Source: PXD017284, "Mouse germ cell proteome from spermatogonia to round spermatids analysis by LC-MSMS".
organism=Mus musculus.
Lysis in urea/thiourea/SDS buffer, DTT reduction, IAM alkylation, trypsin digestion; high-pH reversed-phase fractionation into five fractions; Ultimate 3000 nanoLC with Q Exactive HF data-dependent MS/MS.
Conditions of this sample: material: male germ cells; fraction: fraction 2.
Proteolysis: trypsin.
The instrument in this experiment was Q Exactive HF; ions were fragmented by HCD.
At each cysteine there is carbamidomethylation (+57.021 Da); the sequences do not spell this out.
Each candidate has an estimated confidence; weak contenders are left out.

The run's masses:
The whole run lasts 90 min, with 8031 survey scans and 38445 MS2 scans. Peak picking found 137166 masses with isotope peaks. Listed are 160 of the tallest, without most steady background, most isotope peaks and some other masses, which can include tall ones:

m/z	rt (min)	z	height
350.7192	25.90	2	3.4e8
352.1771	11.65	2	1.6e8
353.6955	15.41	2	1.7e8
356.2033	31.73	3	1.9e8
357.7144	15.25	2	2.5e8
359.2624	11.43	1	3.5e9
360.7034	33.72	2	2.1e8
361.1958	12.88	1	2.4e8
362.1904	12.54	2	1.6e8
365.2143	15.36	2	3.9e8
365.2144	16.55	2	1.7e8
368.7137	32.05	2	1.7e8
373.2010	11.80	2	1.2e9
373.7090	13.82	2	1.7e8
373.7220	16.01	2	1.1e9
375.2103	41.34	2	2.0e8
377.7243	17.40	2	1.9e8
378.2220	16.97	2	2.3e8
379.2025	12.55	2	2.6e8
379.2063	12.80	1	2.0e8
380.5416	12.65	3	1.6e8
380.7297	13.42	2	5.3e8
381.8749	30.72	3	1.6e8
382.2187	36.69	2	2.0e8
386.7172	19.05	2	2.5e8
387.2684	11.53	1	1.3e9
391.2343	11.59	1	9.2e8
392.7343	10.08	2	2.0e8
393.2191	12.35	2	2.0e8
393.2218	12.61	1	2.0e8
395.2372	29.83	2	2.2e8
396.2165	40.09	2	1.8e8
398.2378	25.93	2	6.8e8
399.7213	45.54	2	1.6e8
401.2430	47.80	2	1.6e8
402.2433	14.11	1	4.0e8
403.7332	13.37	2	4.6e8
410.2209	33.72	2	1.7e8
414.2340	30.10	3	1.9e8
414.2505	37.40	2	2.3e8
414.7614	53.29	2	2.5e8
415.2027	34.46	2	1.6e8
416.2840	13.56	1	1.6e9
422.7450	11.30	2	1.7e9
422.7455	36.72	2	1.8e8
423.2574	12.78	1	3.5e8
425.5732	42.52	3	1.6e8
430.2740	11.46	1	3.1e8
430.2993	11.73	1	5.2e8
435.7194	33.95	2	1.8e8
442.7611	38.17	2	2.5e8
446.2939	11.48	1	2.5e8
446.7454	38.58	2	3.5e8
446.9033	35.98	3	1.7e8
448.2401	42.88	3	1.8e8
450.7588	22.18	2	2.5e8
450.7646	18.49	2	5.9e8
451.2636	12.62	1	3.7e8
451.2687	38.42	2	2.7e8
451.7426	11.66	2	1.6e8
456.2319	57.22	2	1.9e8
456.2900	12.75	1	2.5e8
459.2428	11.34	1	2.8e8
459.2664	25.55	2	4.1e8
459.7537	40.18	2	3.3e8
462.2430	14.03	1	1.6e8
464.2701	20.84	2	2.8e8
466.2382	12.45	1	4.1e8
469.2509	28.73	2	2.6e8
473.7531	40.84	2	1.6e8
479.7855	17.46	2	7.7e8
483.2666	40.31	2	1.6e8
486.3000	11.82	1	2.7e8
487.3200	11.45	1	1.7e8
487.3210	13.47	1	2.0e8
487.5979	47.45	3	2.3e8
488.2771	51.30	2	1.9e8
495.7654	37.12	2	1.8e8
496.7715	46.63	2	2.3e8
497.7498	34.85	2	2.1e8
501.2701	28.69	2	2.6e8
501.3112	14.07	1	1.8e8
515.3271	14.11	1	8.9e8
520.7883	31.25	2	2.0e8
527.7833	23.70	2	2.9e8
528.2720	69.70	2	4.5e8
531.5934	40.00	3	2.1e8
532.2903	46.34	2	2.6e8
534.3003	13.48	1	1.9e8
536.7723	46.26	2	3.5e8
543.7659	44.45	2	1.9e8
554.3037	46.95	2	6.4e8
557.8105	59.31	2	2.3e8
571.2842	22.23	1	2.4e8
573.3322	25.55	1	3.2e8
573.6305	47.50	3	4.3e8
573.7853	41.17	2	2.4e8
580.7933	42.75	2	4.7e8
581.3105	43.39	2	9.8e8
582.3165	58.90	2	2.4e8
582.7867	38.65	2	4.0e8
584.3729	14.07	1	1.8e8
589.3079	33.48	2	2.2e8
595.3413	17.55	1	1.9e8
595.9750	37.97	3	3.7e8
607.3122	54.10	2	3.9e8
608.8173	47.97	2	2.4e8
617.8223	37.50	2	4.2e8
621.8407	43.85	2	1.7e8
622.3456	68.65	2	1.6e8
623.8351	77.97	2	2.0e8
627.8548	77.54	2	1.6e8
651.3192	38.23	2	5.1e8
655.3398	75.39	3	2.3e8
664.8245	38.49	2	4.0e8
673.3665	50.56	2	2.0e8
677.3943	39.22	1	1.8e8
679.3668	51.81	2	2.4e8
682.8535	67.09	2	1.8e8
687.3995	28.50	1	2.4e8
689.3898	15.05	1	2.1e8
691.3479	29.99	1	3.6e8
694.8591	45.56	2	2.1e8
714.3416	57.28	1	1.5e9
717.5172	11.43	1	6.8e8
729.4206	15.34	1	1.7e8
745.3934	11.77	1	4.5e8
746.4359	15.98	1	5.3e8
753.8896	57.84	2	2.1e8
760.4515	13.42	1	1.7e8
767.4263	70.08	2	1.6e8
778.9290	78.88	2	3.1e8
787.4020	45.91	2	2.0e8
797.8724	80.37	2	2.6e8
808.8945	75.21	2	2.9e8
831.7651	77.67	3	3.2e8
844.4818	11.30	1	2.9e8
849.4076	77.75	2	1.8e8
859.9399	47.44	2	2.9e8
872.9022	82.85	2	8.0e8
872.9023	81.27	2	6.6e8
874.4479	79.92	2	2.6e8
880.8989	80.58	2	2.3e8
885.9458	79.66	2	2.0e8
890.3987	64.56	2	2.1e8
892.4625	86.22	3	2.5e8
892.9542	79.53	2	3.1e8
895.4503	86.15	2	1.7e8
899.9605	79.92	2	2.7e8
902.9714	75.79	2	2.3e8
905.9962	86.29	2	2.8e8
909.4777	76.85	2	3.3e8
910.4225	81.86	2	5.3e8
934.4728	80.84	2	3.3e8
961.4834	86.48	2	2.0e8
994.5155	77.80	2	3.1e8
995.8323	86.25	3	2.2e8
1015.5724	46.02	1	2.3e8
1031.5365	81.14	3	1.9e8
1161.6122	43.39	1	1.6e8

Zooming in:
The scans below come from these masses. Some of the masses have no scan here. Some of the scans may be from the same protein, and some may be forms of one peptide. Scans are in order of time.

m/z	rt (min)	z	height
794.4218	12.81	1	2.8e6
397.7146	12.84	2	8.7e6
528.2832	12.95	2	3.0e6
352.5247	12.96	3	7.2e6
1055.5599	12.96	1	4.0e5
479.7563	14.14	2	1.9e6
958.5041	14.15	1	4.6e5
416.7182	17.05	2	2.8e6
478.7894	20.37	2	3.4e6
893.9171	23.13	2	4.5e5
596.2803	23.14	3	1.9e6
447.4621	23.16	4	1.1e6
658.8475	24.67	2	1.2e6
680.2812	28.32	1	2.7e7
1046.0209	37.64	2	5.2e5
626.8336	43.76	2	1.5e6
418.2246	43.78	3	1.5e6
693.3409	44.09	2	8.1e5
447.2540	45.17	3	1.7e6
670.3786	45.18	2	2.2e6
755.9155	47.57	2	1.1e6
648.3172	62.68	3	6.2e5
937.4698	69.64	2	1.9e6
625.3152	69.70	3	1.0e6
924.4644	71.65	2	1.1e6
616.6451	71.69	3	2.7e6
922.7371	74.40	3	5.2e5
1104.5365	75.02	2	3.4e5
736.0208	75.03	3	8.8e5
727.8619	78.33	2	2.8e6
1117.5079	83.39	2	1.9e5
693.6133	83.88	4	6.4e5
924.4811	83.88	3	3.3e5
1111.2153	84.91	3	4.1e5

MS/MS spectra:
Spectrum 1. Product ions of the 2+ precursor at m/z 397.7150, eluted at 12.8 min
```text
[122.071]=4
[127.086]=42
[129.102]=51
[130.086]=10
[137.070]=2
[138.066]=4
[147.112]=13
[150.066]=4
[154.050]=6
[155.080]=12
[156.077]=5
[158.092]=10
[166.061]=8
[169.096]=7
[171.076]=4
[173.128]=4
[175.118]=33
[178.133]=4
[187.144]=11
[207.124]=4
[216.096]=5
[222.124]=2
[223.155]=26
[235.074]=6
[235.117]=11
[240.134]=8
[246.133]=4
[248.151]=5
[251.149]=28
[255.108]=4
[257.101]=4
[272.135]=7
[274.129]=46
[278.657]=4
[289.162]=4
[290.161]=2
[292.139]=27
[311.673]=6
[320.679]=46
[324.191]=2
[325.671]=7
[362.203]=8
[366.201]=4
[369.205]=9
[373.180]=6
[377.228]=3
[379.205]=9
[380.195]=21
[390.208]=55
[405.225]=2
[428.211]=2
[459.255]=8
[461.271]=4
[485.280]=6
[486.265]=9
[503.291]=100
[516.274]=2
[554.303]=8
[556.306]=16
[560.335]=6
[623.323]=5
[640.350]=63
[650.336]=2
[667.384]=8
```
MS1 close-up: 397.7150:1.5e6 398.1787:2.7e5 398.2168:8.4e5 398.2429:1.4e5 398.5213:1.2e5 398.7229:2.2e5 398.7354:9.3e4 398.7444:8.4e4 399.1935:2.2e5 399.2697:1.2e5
Match: GPHLTNR (confidence 0.99)
Ion assignments:
y4: 503.291
y5: 640.350
y3: 390.208
b3-H2O: 274.129
y5^2: 320.679
a2: 127.086
y1: 175.118
int(HL): 251.149
b3: 292.139
int(HL-CO): 223.155
b2: 155.080
int(PH): 235.117
y1-NH3: 158.092
y6^2: 369.205
y4-NH3: 486.265
y2-NH3: 272.135
y4-H2O: 485.280
y5-H2O^2: 311.673
y3-NH3: 373.180
int(TN): 216.096
y5-NH3: 623.323
y2: 289.162
int(PH-CO): 207.124
a4: 377.228
b4: 405.225
b2-H2O: 137.070

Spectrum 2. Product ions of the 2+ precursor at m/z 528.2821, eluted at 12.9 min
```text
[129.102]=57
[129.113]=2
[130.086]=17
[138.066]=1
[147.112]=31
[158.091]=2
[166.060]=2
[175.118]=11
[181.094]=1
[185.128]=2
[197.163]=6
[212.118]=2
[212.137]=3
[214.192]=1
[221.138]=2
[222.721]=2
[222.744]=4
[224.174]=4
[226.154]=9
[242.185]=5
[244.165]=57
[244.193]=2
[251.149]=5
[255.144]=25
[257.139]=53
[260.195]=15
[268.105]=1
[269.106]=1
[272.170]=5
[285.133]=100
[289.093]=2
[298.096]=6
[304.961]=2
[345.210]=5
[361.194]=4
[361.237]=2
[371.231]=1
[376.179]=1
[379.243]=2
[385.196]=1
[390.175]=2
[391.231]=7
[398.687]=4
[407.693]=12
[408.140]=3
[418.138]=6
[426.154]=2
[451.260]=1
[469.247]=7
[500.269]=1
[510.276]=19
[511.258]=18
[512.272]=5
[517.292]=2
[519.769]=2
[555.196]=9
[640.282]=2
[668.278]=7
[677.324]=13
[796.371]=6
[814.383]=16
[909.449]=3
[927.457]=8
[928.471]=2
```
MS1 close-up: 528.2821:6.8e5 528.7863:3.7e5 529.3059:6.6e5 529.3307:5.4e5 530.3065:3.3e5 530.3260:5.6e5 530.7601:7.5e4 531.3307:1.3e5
Match: KLHCQELK (confidence 0.99)
Ion assignments:
y1-H2O: 129.102
y1: 147.112
y1-NH3: 130.086
y6: 814.383
y2: 260.195
y5: 677.324
y6^2: 407.693
int(HCQE): 555.196
y7: 927.457
int(CQE): 418.138
b6: 796.371
b2: 242.185
b6^2: 398.687
b2-H2O: 224.174
b7: 909.449
b3-H2O: 361.237
y4: 517.292
b3: 379.243
parent-NH3^2: 519.769
b6-NH3^2: 390.175
int(HCQ): 426.154
y4-NH3: 500.269
a2: 214.192
y3-H2O: 371.231

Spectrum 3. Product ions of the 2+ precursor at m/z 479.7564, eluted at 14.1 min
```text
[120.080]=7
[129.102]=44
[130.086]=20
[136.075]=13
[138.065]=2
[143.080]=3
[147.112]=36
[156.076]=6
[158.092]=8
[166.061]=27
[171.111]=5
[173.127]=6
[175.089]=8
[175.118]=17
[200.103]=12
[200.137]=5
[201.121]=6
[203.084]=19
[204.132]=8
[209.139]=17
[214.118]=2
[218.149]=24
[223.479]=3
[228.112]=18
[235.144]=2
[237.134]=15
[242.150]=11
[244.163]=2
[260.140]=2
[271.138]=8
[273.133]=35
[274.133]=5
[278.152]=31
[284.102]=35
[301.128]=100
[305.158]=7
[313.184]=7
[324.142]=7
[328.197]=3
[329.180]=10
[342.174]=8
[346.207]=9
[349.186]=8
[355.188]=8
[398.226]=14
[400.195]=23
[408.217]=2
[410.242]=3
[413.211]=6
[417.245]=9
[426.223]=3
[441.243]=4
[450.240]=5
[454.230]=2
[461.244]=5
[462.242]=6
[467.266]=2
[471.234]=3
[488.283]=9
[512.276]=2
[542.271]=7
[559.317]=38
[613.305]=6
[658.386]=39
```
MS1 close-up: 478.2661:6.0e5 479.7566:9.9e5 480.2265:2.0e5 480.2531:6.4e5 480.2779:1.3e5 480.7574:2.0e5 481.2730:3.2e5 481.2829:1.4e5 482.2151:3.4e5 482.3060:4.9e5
Match: YHVAAAQAK (confidence 0.99)
Ion assignments:
b2: 301.128
y1-H2O: 129.102
y7: 658.386
y6: 559.317
y1: 147.112
a2: 273.133
y2: 218.149
b3: 400.195
y1-NH3: 130.086
int(HV-CO): 209.139
int(HV): 237.134
y8^2: 398.226
Y immonium: 136.075
int(AQ): 200.103
int(VAA): 242.150
y3-NH3: 329.180
y4: 417.245
y3: 346.207
y5: 488.283
int(AAAQ): 342.174
int(AAQ): 271.138
b5: 542.271
int(VAAA): 313.184
y2-NH3: 201.121
b6: 613.305
int(VA): 171.111
y2-H2O: 200.137
b4: 471.234
int(AA): 143.080
y3-H2O: 328.197
int(AAA): 214.118

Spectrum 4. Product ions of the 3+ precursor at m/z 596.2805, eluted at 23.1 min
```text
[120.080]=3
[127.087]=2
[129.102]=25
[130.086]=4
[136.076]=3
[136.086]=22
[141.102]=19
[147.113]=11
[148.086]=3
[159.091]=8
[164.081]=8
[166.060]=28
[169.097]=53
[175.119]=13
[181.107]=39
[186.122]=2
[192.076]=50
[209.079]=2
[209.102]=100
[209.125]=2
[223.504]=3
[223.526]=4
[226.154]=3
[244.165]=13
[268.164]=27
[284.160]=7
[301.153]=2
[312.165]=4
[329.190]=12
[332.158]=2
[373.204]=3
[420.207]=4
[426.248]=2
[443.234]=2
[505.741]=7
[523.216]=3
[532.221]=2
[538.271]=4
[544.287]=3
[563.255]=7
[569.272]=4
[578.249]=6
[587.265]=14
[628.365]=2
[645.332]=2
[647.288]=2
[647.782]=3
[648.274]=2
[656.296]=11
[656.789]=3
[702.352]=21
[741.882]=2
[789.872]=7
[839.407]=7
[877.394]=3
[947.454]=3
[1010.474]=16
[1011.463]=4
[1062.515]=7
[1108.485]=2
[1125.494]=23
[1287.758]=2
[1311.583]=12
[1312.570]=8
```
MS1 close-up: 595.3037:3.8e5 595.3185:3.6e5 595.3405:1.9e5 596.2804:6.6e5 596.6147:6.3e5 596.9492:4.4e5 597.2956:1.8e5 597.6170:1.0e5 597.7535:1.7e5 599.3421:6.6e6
Match: AHPAVWN(+0.98)GNHGTTNPGR (confidence 0.99)
Ion assignments:
b2: 209.102
int(PA): 169.097
a2: 181.107
int(PAV): 268.164
y11: 1125.494
y7: 702.352
int(PA-CO): 141.102
y10: 1010.474
y1: 175.119
y3: 329.190
y12: 1311.583
y12^2: 656.296
W immonium: 159.091
y11^2: 563.255
y8: 839.407
y15^2: 789.872
y10^2: 505.741
y3-NH3: 312.165
int(PAVWN(+0.98)): 569.272
y8^2: 420.207
y12-NH3^2: 647.782
y5: 544.287
y12-H2O^2: 647.288
y11-NH3: 1108.485
y4: 443.234
y6: 645.332

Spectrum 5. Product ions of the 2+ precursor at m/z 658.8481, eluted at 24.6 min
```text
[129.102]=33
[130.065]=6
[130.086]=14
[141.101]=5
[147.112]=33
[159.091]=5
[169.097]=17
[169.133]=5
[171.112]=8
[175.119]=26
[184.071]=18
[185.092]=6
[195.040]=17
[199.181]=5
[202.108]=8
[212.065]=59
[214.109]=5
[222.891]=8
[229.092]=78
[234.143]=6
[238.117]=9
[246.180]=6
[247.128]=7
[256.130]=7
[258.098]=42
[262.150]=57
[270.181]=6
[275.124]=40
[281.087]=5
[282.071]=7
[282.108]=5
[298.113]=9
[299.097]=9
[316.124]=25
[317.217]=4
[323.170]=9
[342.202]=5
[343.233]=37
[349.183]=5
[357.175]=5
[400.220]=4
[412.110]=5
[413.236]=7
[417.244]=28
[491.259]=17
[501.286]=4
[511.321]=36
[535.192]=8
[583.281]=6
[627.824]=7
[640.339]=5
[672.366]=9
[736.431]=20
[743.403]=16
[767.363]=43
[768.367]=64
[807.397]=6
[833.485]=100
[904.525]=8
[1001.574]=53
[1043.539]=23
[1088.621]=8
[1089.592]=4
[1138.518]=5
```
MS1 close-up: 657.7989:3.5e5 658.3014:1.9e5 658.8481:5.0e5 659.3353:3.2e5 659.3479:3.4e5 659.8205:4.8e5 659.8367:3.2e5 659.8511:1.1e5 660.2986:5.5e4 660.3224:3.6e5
Match: NNSPAPPQPAPVK (confidence 0.99)
Ion assignments:
y8: 833.485
b2: 229.092
b2-NH3: 212.065
y10: 1001.574
y3: 343.233
y5: 511.321
y1-H2O: 129.102
y1: 147.112
y8^2: 417.244
b3: 316.124
y7: 736.431
int(PA): 169.097
int(PAPPQ): 491.259
y1-NH3: 130.086
int(SPA-H2O): 238.117
b3-NH3: 299.097
b3-H2O: 298.113
int(PPQ): 323.170
y9: 904.525
int(SPA): 256.130
y2: 246.180
int(SP): 185.092
int(PA-CO): 141.101
y10^2: 501.286

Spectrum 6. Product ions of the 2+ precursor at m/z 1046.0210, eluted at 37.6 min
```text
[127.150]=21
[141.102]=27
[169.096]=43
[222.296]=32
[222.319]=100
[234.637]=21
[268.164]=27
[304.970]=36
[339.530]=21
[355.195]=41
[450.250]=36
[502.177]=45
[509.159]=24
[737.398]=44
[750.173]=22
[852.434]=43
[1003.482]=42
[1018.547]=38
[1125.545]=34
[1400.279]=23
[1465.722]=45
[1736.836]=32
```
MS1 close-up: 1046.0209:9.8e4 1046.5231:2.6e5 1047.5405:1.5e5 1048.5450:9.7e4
Match: APVSPSSPSGVSSVN(+0.98)TSVTTTK (confidence 0.90)
Ion assignments:
y15: 1465.722
y7: 737.398
y8: 852.434
b2: 169.096
b4: 355.195
y4: 450.250
y11: 1125.545
y18: 1736.836
b3: 268.164
a2: 141.102

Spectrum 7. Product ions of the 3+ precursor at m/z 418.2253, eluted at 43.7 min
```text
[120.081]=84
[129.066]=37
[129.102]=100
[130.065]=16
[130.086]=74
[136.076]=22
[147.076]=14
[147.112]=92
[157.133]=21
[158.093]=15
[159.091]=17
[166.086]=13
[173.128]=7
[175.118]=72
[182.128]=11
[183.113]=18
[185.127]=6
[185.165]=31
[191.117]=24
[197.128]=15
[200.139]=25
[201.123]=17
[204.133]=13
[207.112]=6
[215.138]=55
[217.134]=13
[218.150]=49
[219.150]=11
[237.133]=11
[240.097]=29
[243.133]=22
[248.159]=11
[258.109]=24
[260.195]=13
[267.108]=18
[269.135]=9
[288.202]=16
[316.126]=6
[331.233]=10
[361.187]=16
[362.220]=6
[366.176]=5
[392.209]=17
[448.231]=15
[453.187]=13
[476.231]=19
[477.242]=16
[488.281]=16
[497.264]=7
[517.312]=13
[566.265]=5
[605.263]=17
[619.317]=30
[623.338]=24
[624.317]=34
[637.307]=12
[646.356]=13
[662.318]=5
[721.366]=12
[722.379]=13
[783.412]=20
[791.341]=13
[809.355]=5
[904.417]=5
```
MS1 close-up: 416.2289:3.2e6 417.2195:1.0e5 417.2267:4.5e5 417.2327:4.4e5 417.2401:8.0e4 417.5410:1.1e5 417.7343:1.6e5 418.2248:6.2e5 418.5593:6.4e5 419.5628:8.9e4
Match: LEQVHEWLAK (confidence 0.99)
Ion assignments:
y1-H2O: 129.102
y1: 147.112
y1-NH3: 130.086
a2: 215.138
y2: 218.150
y2-H2O: 200.139
b2: 243.133
y6: 783.412
W immonium: 159.091
y2-NH3: 201.123
y6^2: 392.209
y5: 646.356
y4: 517.312
int(HEW): 453.187
y3: 331.233
y8-NH3^2: 497.264
int(VHE): 366.176

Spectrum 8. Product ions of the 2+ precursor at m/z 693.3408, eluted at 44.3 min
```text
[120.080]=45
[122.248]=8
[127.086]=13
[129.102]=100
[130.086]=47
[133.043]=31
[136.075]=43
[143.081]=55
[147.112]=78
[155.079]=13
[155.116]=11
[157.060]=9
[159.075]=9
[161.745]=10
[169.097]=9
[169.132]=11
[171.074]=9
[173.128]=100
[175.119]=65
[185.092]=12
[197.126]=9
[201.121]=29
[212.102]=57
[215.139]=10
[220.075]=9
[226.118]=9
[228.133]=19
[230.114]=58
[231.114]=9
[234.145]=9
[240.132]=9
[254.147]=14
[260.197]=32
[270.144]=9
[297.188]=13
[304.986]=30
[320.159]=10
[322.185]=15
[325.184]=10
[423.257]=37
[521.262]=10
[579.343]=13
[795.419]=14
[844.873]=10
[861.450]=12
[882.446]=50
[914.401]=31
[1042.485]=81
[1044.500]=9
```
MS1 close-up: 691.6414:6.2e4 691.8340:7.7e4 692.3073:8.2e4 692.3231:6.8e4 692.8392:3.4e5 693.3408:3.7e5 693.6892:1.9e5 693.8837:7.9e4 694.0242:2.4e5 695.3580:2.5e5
Match: AASICSSEGVYLK picked at isotope +1 (confidence 0.99)
Ion assignments:
int(SI-CO): 173.128
y1-H2O: 129.102
y9: 1042.485
y1: 147.112
b3: 230.114
b3-H2O: 212.102
b2: 143.081
y8: 882.446
y1-NH3: 130.086
Y immonium: 136.075
y3: 423.257
y2: 260.197
C(cam) immonium: 133.043
int(SI): 201.121
y7: 795.419
y5: 579.343
b4-H2O: 325.184
int(GVY): 320.159
int(AS): 159.075

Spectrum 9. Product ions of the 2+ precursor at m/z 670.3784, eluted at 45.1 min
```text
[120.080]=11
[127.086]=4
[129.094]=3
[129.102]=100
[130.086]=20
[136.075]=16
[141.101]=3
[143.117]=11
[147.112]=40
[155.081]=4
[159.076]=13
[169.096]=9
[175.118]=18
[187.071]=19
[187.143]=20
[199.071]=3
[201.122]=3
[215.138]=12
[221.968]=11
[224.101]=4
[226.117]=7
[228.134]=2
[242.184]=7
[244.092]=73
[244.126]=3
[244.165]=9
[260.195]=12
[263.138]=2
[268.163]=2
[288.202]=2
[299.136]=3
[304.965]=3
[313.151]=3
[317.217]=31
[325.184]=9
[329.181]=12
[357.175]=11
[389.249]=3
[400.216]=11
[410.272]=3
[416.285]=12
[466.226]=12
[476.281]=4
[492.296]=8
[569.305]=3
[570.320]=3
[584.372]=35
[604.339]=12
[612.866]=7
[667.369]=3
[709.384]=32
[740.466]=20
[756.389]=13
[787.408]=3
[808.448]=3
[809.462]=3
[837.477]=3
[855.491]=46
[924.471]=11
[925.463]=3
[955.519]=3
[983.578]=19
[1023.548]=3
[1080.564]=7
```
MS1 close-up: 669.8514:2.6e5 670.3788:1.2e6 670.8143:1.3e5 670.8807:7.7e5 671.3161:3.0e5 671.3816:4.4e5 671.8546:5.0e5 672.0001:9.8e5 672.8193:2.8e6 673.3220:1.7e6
Match: DAGLKN(+0.98)GVPAVGLK (confidence 0.99)
Ion assignments:
y1-H2O: 129.102
b3: 244.092
y9: 855.491
y1: 147.112
y6: 584.372
y3: 317.217
y1-NH3: 130.086
y8: 740.466
b2: 187.071
y10: 983.578
b8: 756.389
a2: 159.076
y2: 260.195
a4: 329.181
y4: 416.285
b10: 924.471
int(KN(+0.98)GV): 400.216
b4: 357.175
int(GVPA): 325.184
int(PA): 169.096
y10^2: 492.296
y13^2: 612.866
y2-H2O: 242.184
b12: 1080.564
b11: 1023.548
int(PA-CO): 141.101
int(VPA): 268.163
int(AVG): 228.134

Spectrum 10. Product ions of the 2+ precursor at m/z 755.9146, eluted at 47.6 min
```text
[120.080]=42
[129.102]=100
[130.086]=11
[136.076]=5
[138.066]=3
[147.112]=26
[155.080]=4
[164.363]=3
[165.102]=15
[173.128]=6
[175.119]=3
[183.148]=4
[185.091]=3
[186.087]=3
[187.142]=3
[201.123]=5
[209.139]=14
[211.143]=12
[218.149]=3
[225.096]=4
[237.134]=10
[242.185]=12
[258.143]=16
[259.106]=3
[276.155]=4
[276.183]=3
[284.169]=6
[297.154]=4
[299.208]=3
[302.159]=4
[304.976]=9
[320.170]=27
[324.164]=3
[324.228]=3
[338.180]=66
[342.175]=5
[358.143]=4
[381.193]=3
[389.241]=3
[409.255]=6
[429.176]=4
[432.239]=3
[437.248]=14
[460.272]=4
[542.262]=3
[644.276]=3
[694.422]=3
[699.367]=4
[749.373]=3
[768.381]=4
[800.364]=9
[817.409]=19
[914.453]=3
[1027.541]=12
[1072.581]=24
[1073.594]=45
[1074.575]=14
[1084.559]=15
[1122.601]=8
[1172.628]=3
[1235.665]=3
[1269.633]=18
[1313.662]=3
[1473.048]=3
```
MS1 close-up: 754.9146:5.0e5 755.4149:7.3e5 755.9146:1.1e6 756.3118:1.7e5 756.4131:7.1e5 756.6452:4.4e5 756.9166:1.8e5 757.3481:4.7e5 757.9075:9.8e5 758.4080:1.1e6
Match: LKGQGPLPMEAIEK (confidence 0.99)
Ion assignments:
y1-H2O: 129.102
y1: 147.112
y7: 817.409
y12: 1269.633
y2-H2O: 258.143
y10: 1084.559
y9: 1027.541
b2: 242.185
y1-NH3: 130.086
b11: 1122.601
b4-H2O: 409.255
int(PMEA): 429.176
y2: 276.155
y4: 460.272
int(PME): 358.143
y13^2: 699.367
y3: 389.241
int(PMEAI): 542.262
b12: 1235.665
b3: 299.208
b7: 694.422

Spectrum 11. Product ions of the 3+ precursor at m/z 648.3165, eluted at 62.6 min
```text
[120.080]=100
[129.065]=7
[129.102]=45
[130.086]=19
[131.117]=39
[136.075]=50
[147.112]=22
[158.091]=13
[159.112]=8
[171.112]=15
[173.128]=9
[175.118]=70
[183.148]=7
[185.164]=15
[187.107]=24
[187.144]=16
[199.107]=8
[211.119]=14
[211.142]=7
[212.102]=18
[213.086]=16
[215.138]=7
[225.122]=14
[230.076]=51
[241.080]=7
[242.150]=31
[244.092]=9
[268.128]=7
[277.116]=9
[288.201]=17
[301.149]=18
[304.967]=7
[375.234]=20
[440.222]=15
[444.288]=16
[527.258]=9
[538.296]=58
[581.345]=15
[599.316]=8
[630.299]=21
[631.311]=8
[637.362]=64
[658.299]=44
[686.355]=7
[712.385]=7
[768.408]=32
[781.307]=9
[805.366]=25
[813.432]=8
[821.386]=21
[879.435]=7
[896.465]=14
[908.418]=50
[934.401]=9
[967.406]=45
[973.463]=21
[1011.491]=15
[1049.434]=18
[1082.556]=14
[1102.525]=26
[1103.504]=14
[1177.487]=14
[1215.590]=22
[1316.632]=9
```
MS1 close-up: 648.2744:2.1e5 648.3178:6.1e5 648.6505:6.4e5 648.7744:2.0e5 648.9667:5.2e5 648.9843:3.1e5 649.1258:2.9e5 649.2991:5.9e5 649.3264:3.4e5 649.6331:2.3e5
Match: LQEGAQTLECTMHGVLR (confidence 0.99)
Ion assignments:
y1: 175.118
b2: 242.150
y10: 1215.590
y8: 973.463
y2: 288.201
y4: 444.288
y5: 581.345
b2-NH3: 225.122
y1-NH3: 158.091
y11: 1316.632
y7: 813.432
y6: 712.385

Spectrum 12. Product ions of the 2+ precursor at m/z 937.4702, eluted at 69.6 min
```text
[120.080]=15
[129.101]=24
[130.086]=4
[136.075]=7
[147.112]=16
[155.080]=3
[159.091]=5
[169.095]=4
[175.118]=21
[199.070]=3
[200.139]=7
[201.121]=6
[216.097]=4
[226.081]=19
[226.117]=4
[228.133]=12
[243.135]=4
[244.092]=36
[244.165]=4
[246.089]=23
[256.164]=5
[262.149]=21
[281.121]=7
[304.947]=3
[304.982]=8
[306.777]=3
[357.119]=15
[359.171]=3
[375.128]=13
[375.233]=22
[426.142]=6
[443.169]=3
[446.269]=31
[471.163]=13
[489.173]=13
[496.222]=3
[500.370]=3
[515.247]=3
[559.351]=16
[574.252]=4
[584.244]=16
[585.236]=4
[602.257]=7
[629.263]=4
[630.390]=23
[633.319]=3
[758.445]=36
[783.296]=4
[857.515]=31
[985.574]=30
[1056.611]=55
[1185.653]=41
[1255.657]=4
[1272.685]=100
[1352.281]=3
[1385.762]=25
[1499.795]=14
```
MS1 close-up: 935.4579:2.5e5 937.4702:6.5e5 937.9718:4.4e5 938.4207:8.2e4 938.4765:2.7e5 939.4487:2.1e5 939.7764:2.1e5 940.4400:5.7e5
Match: ENMNLSEAQVQALALSR (confidence 0.99)
Ion assignments:
y12: 1272.685
y10: 1056.611
y11: 1185.653
b2: 244.092
y7: 758.445
y4: 446.269
y8: 857.515
y9: 985.574
y13: 1385.762
y6: 630.390
int(NM): 246.089
y3: 375.233
y1: 175.118
y2: 262.149
b2-H2O: 226.081
b5-H2O: 584.244
y5: 559.351
b3-H2O: 357.119
y14: 1499.795
b4: 489.173
b3: 375.128
b4-H2O: 471.163
int(NL): 228.133
int(NL-CO): 200.139
b5: 602.257
int(LS): 201.121
int(ALA): 256.164
a2: 216.097
b5-NH3: 585.236
y12-NH3: 1255.657
int(MNL): 359.171

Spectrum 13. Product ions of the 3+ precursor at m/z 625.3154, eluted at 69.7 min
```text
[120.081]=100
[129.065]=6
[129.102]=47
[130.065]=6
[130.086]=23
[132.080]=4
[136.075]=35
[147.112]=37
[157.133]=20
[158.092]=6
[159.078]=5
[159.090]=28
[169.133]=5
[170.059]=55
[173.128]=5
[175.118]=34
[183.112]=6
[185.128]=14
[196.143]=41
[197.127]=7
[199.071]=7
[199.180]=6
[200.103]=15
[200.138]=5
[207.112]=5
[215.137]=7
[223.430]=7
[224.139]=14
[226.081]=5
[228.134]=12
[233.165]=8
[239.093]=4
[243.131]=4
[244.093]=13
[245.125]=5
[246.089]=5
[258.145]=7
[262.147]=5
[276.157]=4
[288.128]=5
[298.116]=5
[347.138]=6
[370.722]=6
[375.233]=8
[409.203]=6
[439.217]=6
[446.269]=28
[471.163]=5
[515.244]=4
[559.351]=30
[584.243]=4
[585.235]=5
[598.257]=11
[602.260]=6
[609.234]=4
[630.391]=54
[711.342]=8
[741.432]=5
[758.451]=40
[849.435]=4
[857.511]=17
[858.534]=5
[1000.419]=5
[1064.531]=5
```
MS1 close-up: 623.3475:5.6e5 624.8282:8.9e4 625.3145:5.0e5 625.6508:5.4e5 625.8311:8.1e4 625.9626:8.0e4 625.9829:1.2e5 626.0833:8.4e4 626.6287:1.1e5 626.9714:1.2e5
Same neutral mass as scan 12, at another charge and at about the same time. Recurring here: that scan's y1, y2, y3, y4, y5, y6, y7 and y8.
Match: ENMNLSEAQVQALALSR (confidence 0.99)
Ion assignments:
y6: 630.391
y7: 758.451
y1: 175.118
y5: 559.351
y4: 446.269
y8: 857.511
b2: 244.093
y3: 375.233
b5: 602.260
y1-NH3: 158.092
a3: 347.138
y7-H2O^2: 370.722
y7-NH3: 741.432
b9-NH3: 1000.419
b4-H2O: 471.163
y2: 262.147
y2-NH3: 245.125
b2-H2O: 226.081
b5-NH3: 585.235
b5-H2O: 584.243

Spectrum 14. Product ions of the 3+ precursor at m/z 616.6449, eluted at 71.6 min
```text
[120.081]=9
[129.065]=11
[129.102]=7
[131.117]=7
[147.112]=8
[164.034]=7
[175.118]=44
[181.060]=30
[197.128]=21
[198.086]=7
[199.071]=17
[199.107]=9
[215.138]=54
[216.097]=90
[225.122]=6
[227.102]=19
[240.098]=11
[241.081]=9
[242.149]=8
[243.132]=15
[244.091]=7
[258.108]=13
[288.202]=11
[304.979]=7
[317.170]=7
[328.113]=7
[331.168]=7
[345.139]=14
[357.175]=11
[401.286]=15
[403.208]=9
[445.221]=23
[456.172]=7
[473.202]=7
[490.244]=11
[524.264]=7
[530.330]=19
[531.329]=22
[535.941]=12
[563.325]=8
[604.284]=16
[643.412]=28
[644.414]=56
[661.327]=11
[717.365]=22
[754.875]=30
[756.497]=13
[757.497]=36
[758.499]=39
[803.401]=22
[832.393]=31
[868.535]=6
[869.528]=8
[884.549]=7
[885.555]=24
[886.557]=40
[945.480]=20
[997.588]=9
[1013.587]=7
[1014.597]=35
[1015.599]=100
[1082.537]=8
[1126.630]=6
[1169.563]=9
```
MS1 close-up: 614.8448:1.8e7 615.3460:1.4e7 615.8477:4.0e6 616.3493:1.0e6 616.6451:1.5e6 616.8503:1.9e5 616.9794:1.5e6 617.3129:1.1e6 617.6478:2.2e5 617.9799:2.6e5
Match: ELPPELSHLDLNSPMR (confidence 0.99)
Ion assignments:
a2: 215.138
y1: 175.118
y7: 832.393
y13^2: 754.875
y14^2: 803.401
y6: 717.365
y8: 945.480
y5: 604.284
b2: 243.132
y14^3: 535.941
y4: 490.244
int(PPELSH): 661.327
y10: 1169.563
y3: 403.208
y9: 1082.537
b2-H2O: 225.122

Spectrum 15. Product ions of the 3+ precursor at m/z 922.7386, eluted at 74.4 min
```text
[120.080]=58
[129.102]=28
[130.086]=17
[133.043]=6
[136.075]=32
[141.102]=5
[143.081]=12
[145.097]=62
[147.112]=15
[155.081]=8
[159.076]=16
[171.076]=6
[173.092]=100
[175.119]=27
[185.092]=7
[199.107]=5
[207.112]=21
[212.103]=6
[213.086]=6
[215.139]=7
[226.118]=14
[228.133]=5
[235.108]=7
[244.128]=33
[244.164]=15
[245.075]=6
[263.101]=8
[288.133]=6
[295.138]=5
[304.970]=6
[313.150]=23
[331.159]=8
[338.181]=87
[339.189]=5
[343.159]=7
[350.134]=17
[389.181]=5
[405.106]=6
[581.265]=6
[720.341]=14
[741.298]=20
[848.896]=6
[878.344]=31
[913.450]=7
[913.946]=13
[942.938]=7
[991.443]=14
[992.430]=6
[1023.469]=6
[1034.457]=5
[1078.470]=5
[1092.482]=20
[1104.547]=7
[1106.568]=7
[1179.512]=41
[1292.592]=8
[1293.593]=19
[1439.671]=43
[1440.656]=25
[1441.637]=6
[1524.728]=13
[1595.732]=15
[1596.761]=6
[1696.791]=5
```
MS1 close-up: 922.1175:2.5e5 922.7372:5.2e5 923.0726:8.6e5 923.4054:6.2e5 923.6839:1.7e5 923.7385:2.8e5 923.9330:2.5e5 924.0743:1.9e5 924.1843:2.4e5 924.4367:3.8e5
Match: TAASFDECSTTGVFLSTLHCQDYR (confidence 0.99)
Ion assignments:
b2: 173.092
y2: 338.181
a2: 145.097
F immonium: 120.080
y11: 1439.671
y9: 1179.512
b3: 244.128
Y immonium: 136.075
y6: 878.344
y1: 175.119
b4-H2O: 313.150
int(SF-CO): 207.112
y8: 1092.482
y5: 741.298
int(SFD): 350.134
int(AS): 159.076
y13: 1595.732
y7: 991.443
y11^2: 720.341
b3-H2O: 226.118
int(AA): 143.081
b4: 331.159
int(FD): 263.101
b2-H2O: 155.081
y10: 1292.592
y16^2: 942.938
int(SF): 235.108
int(TL): 215.139
y14^2: 848.896
int(DE): 245.075
int(DEC): 405.106
C(cam) immonium: 133.043
y4: 581.265
y14: 1696.791
y18-H2O^2: 1078.470

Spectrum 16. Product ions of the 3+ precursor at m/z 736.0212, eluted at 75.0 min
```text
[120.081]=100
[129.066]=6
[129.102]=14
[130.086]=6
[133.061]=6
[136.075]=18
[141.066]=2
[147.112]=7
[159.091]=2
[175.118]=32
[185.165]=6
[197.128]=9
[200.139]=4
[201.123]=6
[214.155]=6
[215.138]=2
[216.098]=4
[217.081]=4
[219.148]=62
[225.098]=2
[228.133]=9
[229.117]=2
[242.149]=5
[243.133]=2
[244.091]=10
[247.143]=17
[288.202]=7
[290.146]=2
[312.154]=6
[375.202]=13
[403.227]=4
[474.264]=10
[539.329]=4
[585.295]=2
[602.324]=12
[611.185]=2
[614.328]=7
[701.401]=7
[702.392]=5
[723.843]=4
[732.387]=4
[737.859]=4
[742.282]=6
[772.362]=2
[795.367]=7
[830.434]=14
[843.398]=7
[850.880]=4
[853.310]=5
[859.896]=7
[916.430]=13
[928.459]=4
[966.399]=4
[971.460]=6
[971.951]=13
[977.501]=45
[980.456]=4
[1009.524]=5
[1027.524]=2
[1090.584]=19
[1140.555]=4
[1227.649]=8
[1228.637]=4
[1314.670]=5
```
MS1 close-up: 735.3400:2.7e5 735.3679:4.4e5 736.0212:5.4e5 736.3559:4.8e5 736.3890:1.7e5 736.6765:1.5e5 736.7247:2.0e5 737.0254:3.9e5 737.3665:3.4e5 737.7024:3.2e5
Match: FVQLEDCSHIFEVQALDR (confidence 0.99)
Ion assignments:
F immonium: 120.081
a2: 219.148
y8: 977.501
y1: 175.118
y9: 1090.584
b2: 247.143
y7: 830.434
b3: 375.202
y16-NH3^2: 971.951
y15^2: 916.430
y5: 602.324
y4: 474.264
int(VQ): 228.133
y10: 1227.649
y13^2: 795.367
y6: 701.401
y10^2: 614.328
y14^2: 859.896
int(QL-CO): 214.155
y16-H2O^2: 971.460
int(EV-CO): 201.123
y11: 1314.670
int(QL): 242.149
y3: 403.227
int(VQ-CO): 200.139
y16^2: 980.456
y14-H2O^2: 850.880
y12^2: 737.859
int(LE): 243.133
y5-NH3: 585.295
int(SH): 225.098
y2: 290.146
int(EV): 229.117
int(LE-CO): 215.138

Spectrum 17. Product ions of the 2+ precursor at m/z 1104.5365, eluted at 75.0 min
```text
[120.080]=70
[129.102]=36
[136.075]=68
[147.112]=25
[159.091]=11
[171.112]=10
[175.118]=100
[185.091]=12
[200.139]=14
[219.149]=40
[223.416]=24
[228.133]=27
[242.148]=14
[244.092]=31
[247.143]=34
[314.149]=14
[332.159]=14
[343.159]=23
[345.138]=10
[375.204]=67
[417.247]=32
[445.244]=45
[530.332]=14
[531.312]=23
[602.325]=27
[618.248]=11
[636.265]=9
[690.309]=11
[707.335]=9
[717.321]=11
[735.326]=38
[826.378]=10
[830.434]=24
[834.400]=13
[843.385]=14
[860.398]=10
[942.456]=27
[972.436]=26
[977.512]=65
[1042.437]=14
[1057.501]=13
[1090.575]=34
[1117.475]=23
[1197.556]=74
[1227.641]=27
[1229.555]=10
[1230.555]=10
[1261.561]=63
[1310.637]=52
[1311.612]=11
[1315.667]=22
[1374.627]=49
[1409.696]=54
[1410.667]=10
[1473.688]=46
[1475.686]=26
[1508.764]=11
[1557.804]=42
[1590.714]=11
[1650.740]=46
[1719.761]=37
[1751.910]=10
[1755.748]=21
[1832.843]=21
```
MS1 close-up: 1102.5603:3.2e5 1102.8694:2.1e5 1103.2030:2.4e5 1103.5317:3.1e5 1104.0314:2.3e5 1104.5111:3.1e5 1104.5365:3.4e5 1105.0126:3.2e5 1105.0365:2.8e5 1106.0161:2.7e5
Match: FVQLEDCSHIFEVQALDR picked at isotope +2 (confidence 0.85)
Ion assignments:
y1: 175.118
F immonium: 120.080
b3: 375.204
a2: 219.149
y9: 1090.575
b2: 247.143
y10: 1227.641
y5: 602.325
y7: 830.434
b10+i: 1230.555
b10: 1229.555

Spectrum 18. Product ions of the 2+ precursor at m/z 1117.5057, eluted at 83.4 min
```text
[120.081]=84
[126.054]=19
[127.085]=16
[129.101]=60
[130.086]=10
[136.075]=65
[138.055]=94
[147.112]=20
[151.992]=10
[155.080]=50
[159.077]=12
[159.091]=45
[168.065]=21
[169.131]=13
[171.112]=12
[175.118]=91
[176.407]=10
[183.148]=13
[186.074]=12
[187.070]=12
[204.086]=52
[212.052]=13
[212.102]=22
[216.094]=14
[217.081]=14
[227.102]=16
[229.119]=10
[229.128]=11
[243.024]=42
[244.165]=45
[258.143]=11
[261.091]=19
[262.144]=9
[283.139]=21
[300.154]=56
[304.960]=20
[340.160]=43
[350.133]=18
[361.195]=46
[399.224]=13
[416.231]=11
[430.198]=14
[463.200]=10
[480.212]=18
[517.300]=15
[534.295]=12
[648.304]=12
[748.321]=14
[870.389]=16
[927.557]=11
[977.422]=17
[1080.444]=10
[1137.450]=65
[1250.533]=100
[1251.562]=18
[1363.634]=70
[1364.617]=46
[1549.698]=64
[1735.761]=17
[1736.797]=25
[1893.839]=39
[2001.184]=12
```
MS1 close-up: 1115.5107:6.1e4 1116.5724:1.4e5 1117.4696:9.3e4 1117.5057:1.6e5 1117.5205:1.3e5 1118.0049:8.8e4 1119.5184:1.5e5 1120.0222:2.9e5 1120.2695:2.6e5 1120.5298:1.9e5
Match: GPGQGTWWLLCQTEEEWR picked at isotope +1 (confidence 0.99)
Ion assignments:
y9: 1250.533
y1: 175.118
y10: 1363.634
y8: 1137.450
y11: 1549.698
b2: 155.080
y2: 361.195
W immonium: 159.091
b4: 340.160
y14: 1893.839
b3: 212.102
int(PGQ): 283.139
b6-H2O: 480.212
y7: 977.422
y12: 1735.761
b8: 870.389
a2: 127.085
y5: 748.321
int(GT): 159.077

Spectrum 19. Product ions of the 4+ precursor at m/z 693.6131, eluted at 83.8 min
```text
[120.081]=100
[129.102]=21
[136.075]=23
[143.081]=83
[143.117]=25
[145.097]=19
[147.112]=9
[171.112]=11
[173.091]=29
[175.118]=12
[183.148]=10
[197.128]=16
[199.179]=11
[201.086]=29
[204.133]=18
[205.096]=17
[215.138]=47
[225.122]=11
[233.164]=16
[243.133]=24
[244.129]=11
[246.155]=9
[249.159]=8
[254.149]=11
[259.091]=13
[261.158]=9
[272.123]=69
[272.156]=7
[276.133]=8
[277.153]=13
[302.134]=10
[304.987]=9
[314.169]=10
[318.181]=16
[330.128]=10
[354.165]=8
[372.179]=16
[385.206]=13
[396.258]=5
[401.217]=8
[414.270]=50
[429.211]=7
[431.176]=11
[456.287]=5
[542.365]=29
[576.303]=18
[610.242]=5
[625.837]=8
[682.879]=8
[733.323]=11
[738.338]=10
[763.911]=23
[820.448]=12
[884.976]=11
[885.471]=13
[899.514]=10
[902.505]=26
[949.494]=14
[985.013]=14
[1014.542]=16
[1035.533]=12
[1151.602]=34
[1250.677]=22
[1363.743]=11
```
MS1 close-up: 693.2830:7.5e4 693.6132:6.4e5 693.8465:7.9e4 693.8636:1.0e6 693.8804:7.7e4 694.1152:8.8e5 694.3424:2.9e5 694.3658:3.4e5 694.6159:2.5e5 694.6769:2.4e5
Match: AAELFGLTAEEIYLVHDELDKPLGK (confidence 0.99)
Ion assignments:
F immonium: 120.081
b2: 143.081
b3: 272.123
y4: 414.270
int(LT): 215.138
y10: 1151.602
int(AE): 201.086
y5: 542.365
int(TA): 173.091
int(GL-CO): 143.117
int(EL): 243.133
Y immonium: 136.075
y13^2: 763.911
y11: 1250.677
y1-H2O: 129.102
int(TA-CO): 145.097
y10^2: 576.303
y2: 204.133
int(FG): 205.096
y9: 1014.542
int(LT-H2O): 197.128
int(LFG): 318.181
int(LF-CO): 233.164
y16^2: 949.494
y17^2: 985.013
y15^2+i: 885.471
b4: 385.206
int(IY): 277.153
int(EE): 259.091
y14^2: 820.448
y18^2: 1035.533
int(GL): 171.112
y15^2: 884.976
int(TAEE): 431.176
int(EL-H2O): 225.122
a3: 244.129
y12: 1363.743
int(TAE): 302.134
int(AEL): 314.169
int(AEE): 330.128
y8: 899.514
y1: 147.112
int(LF): 261.158
y11^2: 625.837
int(IY-CO): 249.159
y4-H2O: 396.258

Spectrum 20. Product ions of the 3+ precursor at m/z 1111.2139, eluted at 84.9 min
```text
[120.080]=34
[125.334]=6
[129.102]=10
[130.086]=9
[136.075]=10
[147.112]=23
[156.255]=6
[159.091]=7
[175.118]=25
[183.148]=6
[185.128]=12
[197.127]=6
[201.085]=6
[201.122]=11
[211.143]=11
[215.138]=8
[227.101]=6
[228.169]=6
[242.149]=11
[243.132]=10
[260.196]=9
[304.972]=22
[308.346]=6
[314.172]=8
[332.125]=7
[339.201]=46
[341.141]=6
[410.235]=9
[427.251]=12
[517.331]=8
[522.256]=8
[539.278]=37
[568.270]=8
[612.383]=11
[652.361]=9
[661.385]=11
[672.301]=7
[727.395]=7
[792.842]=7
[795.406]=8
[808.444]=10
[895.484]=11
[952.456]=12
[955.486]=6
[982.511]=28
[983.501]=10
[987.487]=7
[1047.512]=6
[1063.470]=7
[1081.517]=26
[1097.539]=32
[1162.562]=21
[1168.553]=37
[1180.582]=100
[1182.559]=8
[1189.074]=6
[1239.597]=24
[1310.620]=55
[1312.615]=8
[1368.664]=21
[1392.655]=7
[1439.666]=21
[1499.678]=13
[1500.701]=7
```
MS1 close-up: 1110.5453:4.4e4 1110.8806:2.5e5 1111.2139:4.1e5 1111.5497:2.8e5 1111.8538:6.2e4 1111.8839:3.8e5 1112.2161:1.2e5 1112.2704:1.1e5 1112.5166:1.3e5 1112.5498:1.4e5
Match: EEITTQHLEVPLQAEIMEAADSSFGSSGLLK picked at isotope +1 (confidence 0.99)
Ion assignments:
b10: 1180.582
int(PLQ): 339.201
int(PLQAE): 539.278
F immonium: 120.080
y11: 1097.539
y10: 982.511
b9: 1081.517
y13: 1239.597
y1: 147.112
y14: 1368.664
b10-H2O: 1162.562
y15: 1499.678
b8: 952.456
y7: 661.385
y9: 895.484
int(PL): 211.143
int(LQ): 242.149
int(EI): 243.132
y1-H2O: 129.102
y8: 808.444
y1-NH3: 130.086
y2: 260.196
int(PLQA): 410.235
int(PLQAEI): 652.361
y5: 517.331
int(IT): 215.138
b14^2: 795.406
int(MEA): 332.125
int(VP): 197.127
int(PL-CO): 183.148
int(AE): 201.085

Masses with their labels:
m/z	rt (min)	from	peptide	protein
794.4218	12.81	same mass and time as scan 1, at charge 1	GPHLTNR	Gnl3
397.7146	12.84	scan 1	GPHLTNR	Gnl3
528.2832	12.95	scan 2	KLHCQELK	Gnl3
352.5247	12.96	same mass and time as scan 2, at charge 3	KLHCQELK	Gnl3
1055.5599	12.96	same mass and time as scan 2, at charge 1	KLHCQELK	Gnl3
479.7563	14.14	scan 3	YHVAAAQAK	Cc2d1a
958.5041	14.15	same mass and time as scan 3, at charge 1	YHVAAAQAK	Cc2d1a
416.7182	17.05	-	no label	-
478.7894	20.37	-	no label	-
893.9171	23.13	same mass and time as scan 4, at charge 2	AHPAVWN(+0.98)GNHGTTNPGR	Cecr2
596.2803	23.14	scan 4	AHPAVWN(+0.98)GNHGTTNPGR	Cecr2
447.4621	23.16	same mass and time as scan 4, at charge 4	AHPAVWN(+0.98)GNHGTTNPGR	Cecr2
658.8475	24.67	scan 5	NNSPAPPQPAPVK	Cdk12
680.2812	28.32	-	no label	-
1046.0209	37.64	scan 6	APVSPSSPSGVSSVN(+0.98)TSVTTTK	Golga5
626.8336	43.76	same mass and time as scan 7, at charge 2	LEQVHEWLAK	Znfx1
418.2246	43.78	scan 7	LEQVHEWLAK	Znfx1
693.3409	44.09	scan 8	AASICSSEGVYLK picked at isotope +1	Cecr2
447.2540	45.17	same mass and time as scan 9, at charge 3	DAGLKN(+0.98)GVPAVGLK	Copa
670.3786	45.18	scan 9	DAGLKN(+0.98)GVPAVGLK	Copa
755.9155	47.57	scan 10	LKGQGPLPMEAIEK	Cc2d1a
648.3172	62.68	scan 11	LQEGAQTLECTMHGVLR	Znfx1
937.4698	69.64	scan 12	ENMNLSEAQVQALALSR	Atrx
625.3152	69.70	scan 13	ENMNLSEAQVQALALSR	Atrx
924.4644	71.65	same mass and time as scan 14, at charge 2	ELPPELSHLDLNSPMR	Cecr2
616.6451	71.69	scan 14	ELPPELSHLDLNSPMR	Cecr2
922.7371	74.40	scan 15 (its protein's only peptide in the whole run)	TAASFDECSTTGVFLSTLHCQDYR	Ncaph (rests on one peptide)
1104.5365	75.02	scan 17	FVQLEDCSHIFEVQALDR picked at isotope +2	Znfx1
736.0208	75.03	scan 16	FVQLEDCSHIFEVQALDR	Znfx1
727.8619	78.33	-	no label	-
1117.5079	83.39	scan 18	GPGQGTWWLLCQTEEEWR picked at isotope +1	Cecr2
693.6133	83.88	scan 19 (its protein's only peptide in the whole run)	AAELFGLTAEEIYLVHDELDKPLGK	Ptrh1 (rests on one peptide)
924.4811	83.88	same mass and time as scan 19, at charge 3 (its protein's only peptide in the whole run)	AAELFGLTAEEIYLVHDELDKPLGK	Ptrh1 (rests on one peptide)
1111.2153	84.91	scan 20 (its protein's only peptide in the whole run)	EEITTQHLEVPLQAEIMEAADSSFGSSGLLK picked at isotope +1	Tor3a (rests on one peptide)

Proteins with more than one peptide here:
- Scans 1 and 2: 2 peptides of Guanine nucleotide-binding protein-like 3 (Gnl3, Q8CI11). These scans cover residues 126-133 and 440-446 of its 538 residues.
- Scans 3 and 10: 2 peptides of Coiled-coil and C2 domain-containing protein 1A (Cc2d1a, Q8K1A6). These scans cover residues 62-75 and 352-360 of its 943 residues.
- Scans 4, 8, 14 and 18: 4 peptides of Chromatin remodeling regulator CECR2 (Cecr2, E9Q2Z1). These scans cover residues 237-254, 390-405, 758-774 and 953-965 of its 1453 residues.
- Scans 7, 11, 16 and 17: 3 peptides of NFX1-type zinc finger-containing protein 1 (Znfx1, Q8R151). These scans cover residues 722-738, 1577-1594 and 1726-1735 of its 1909 residues.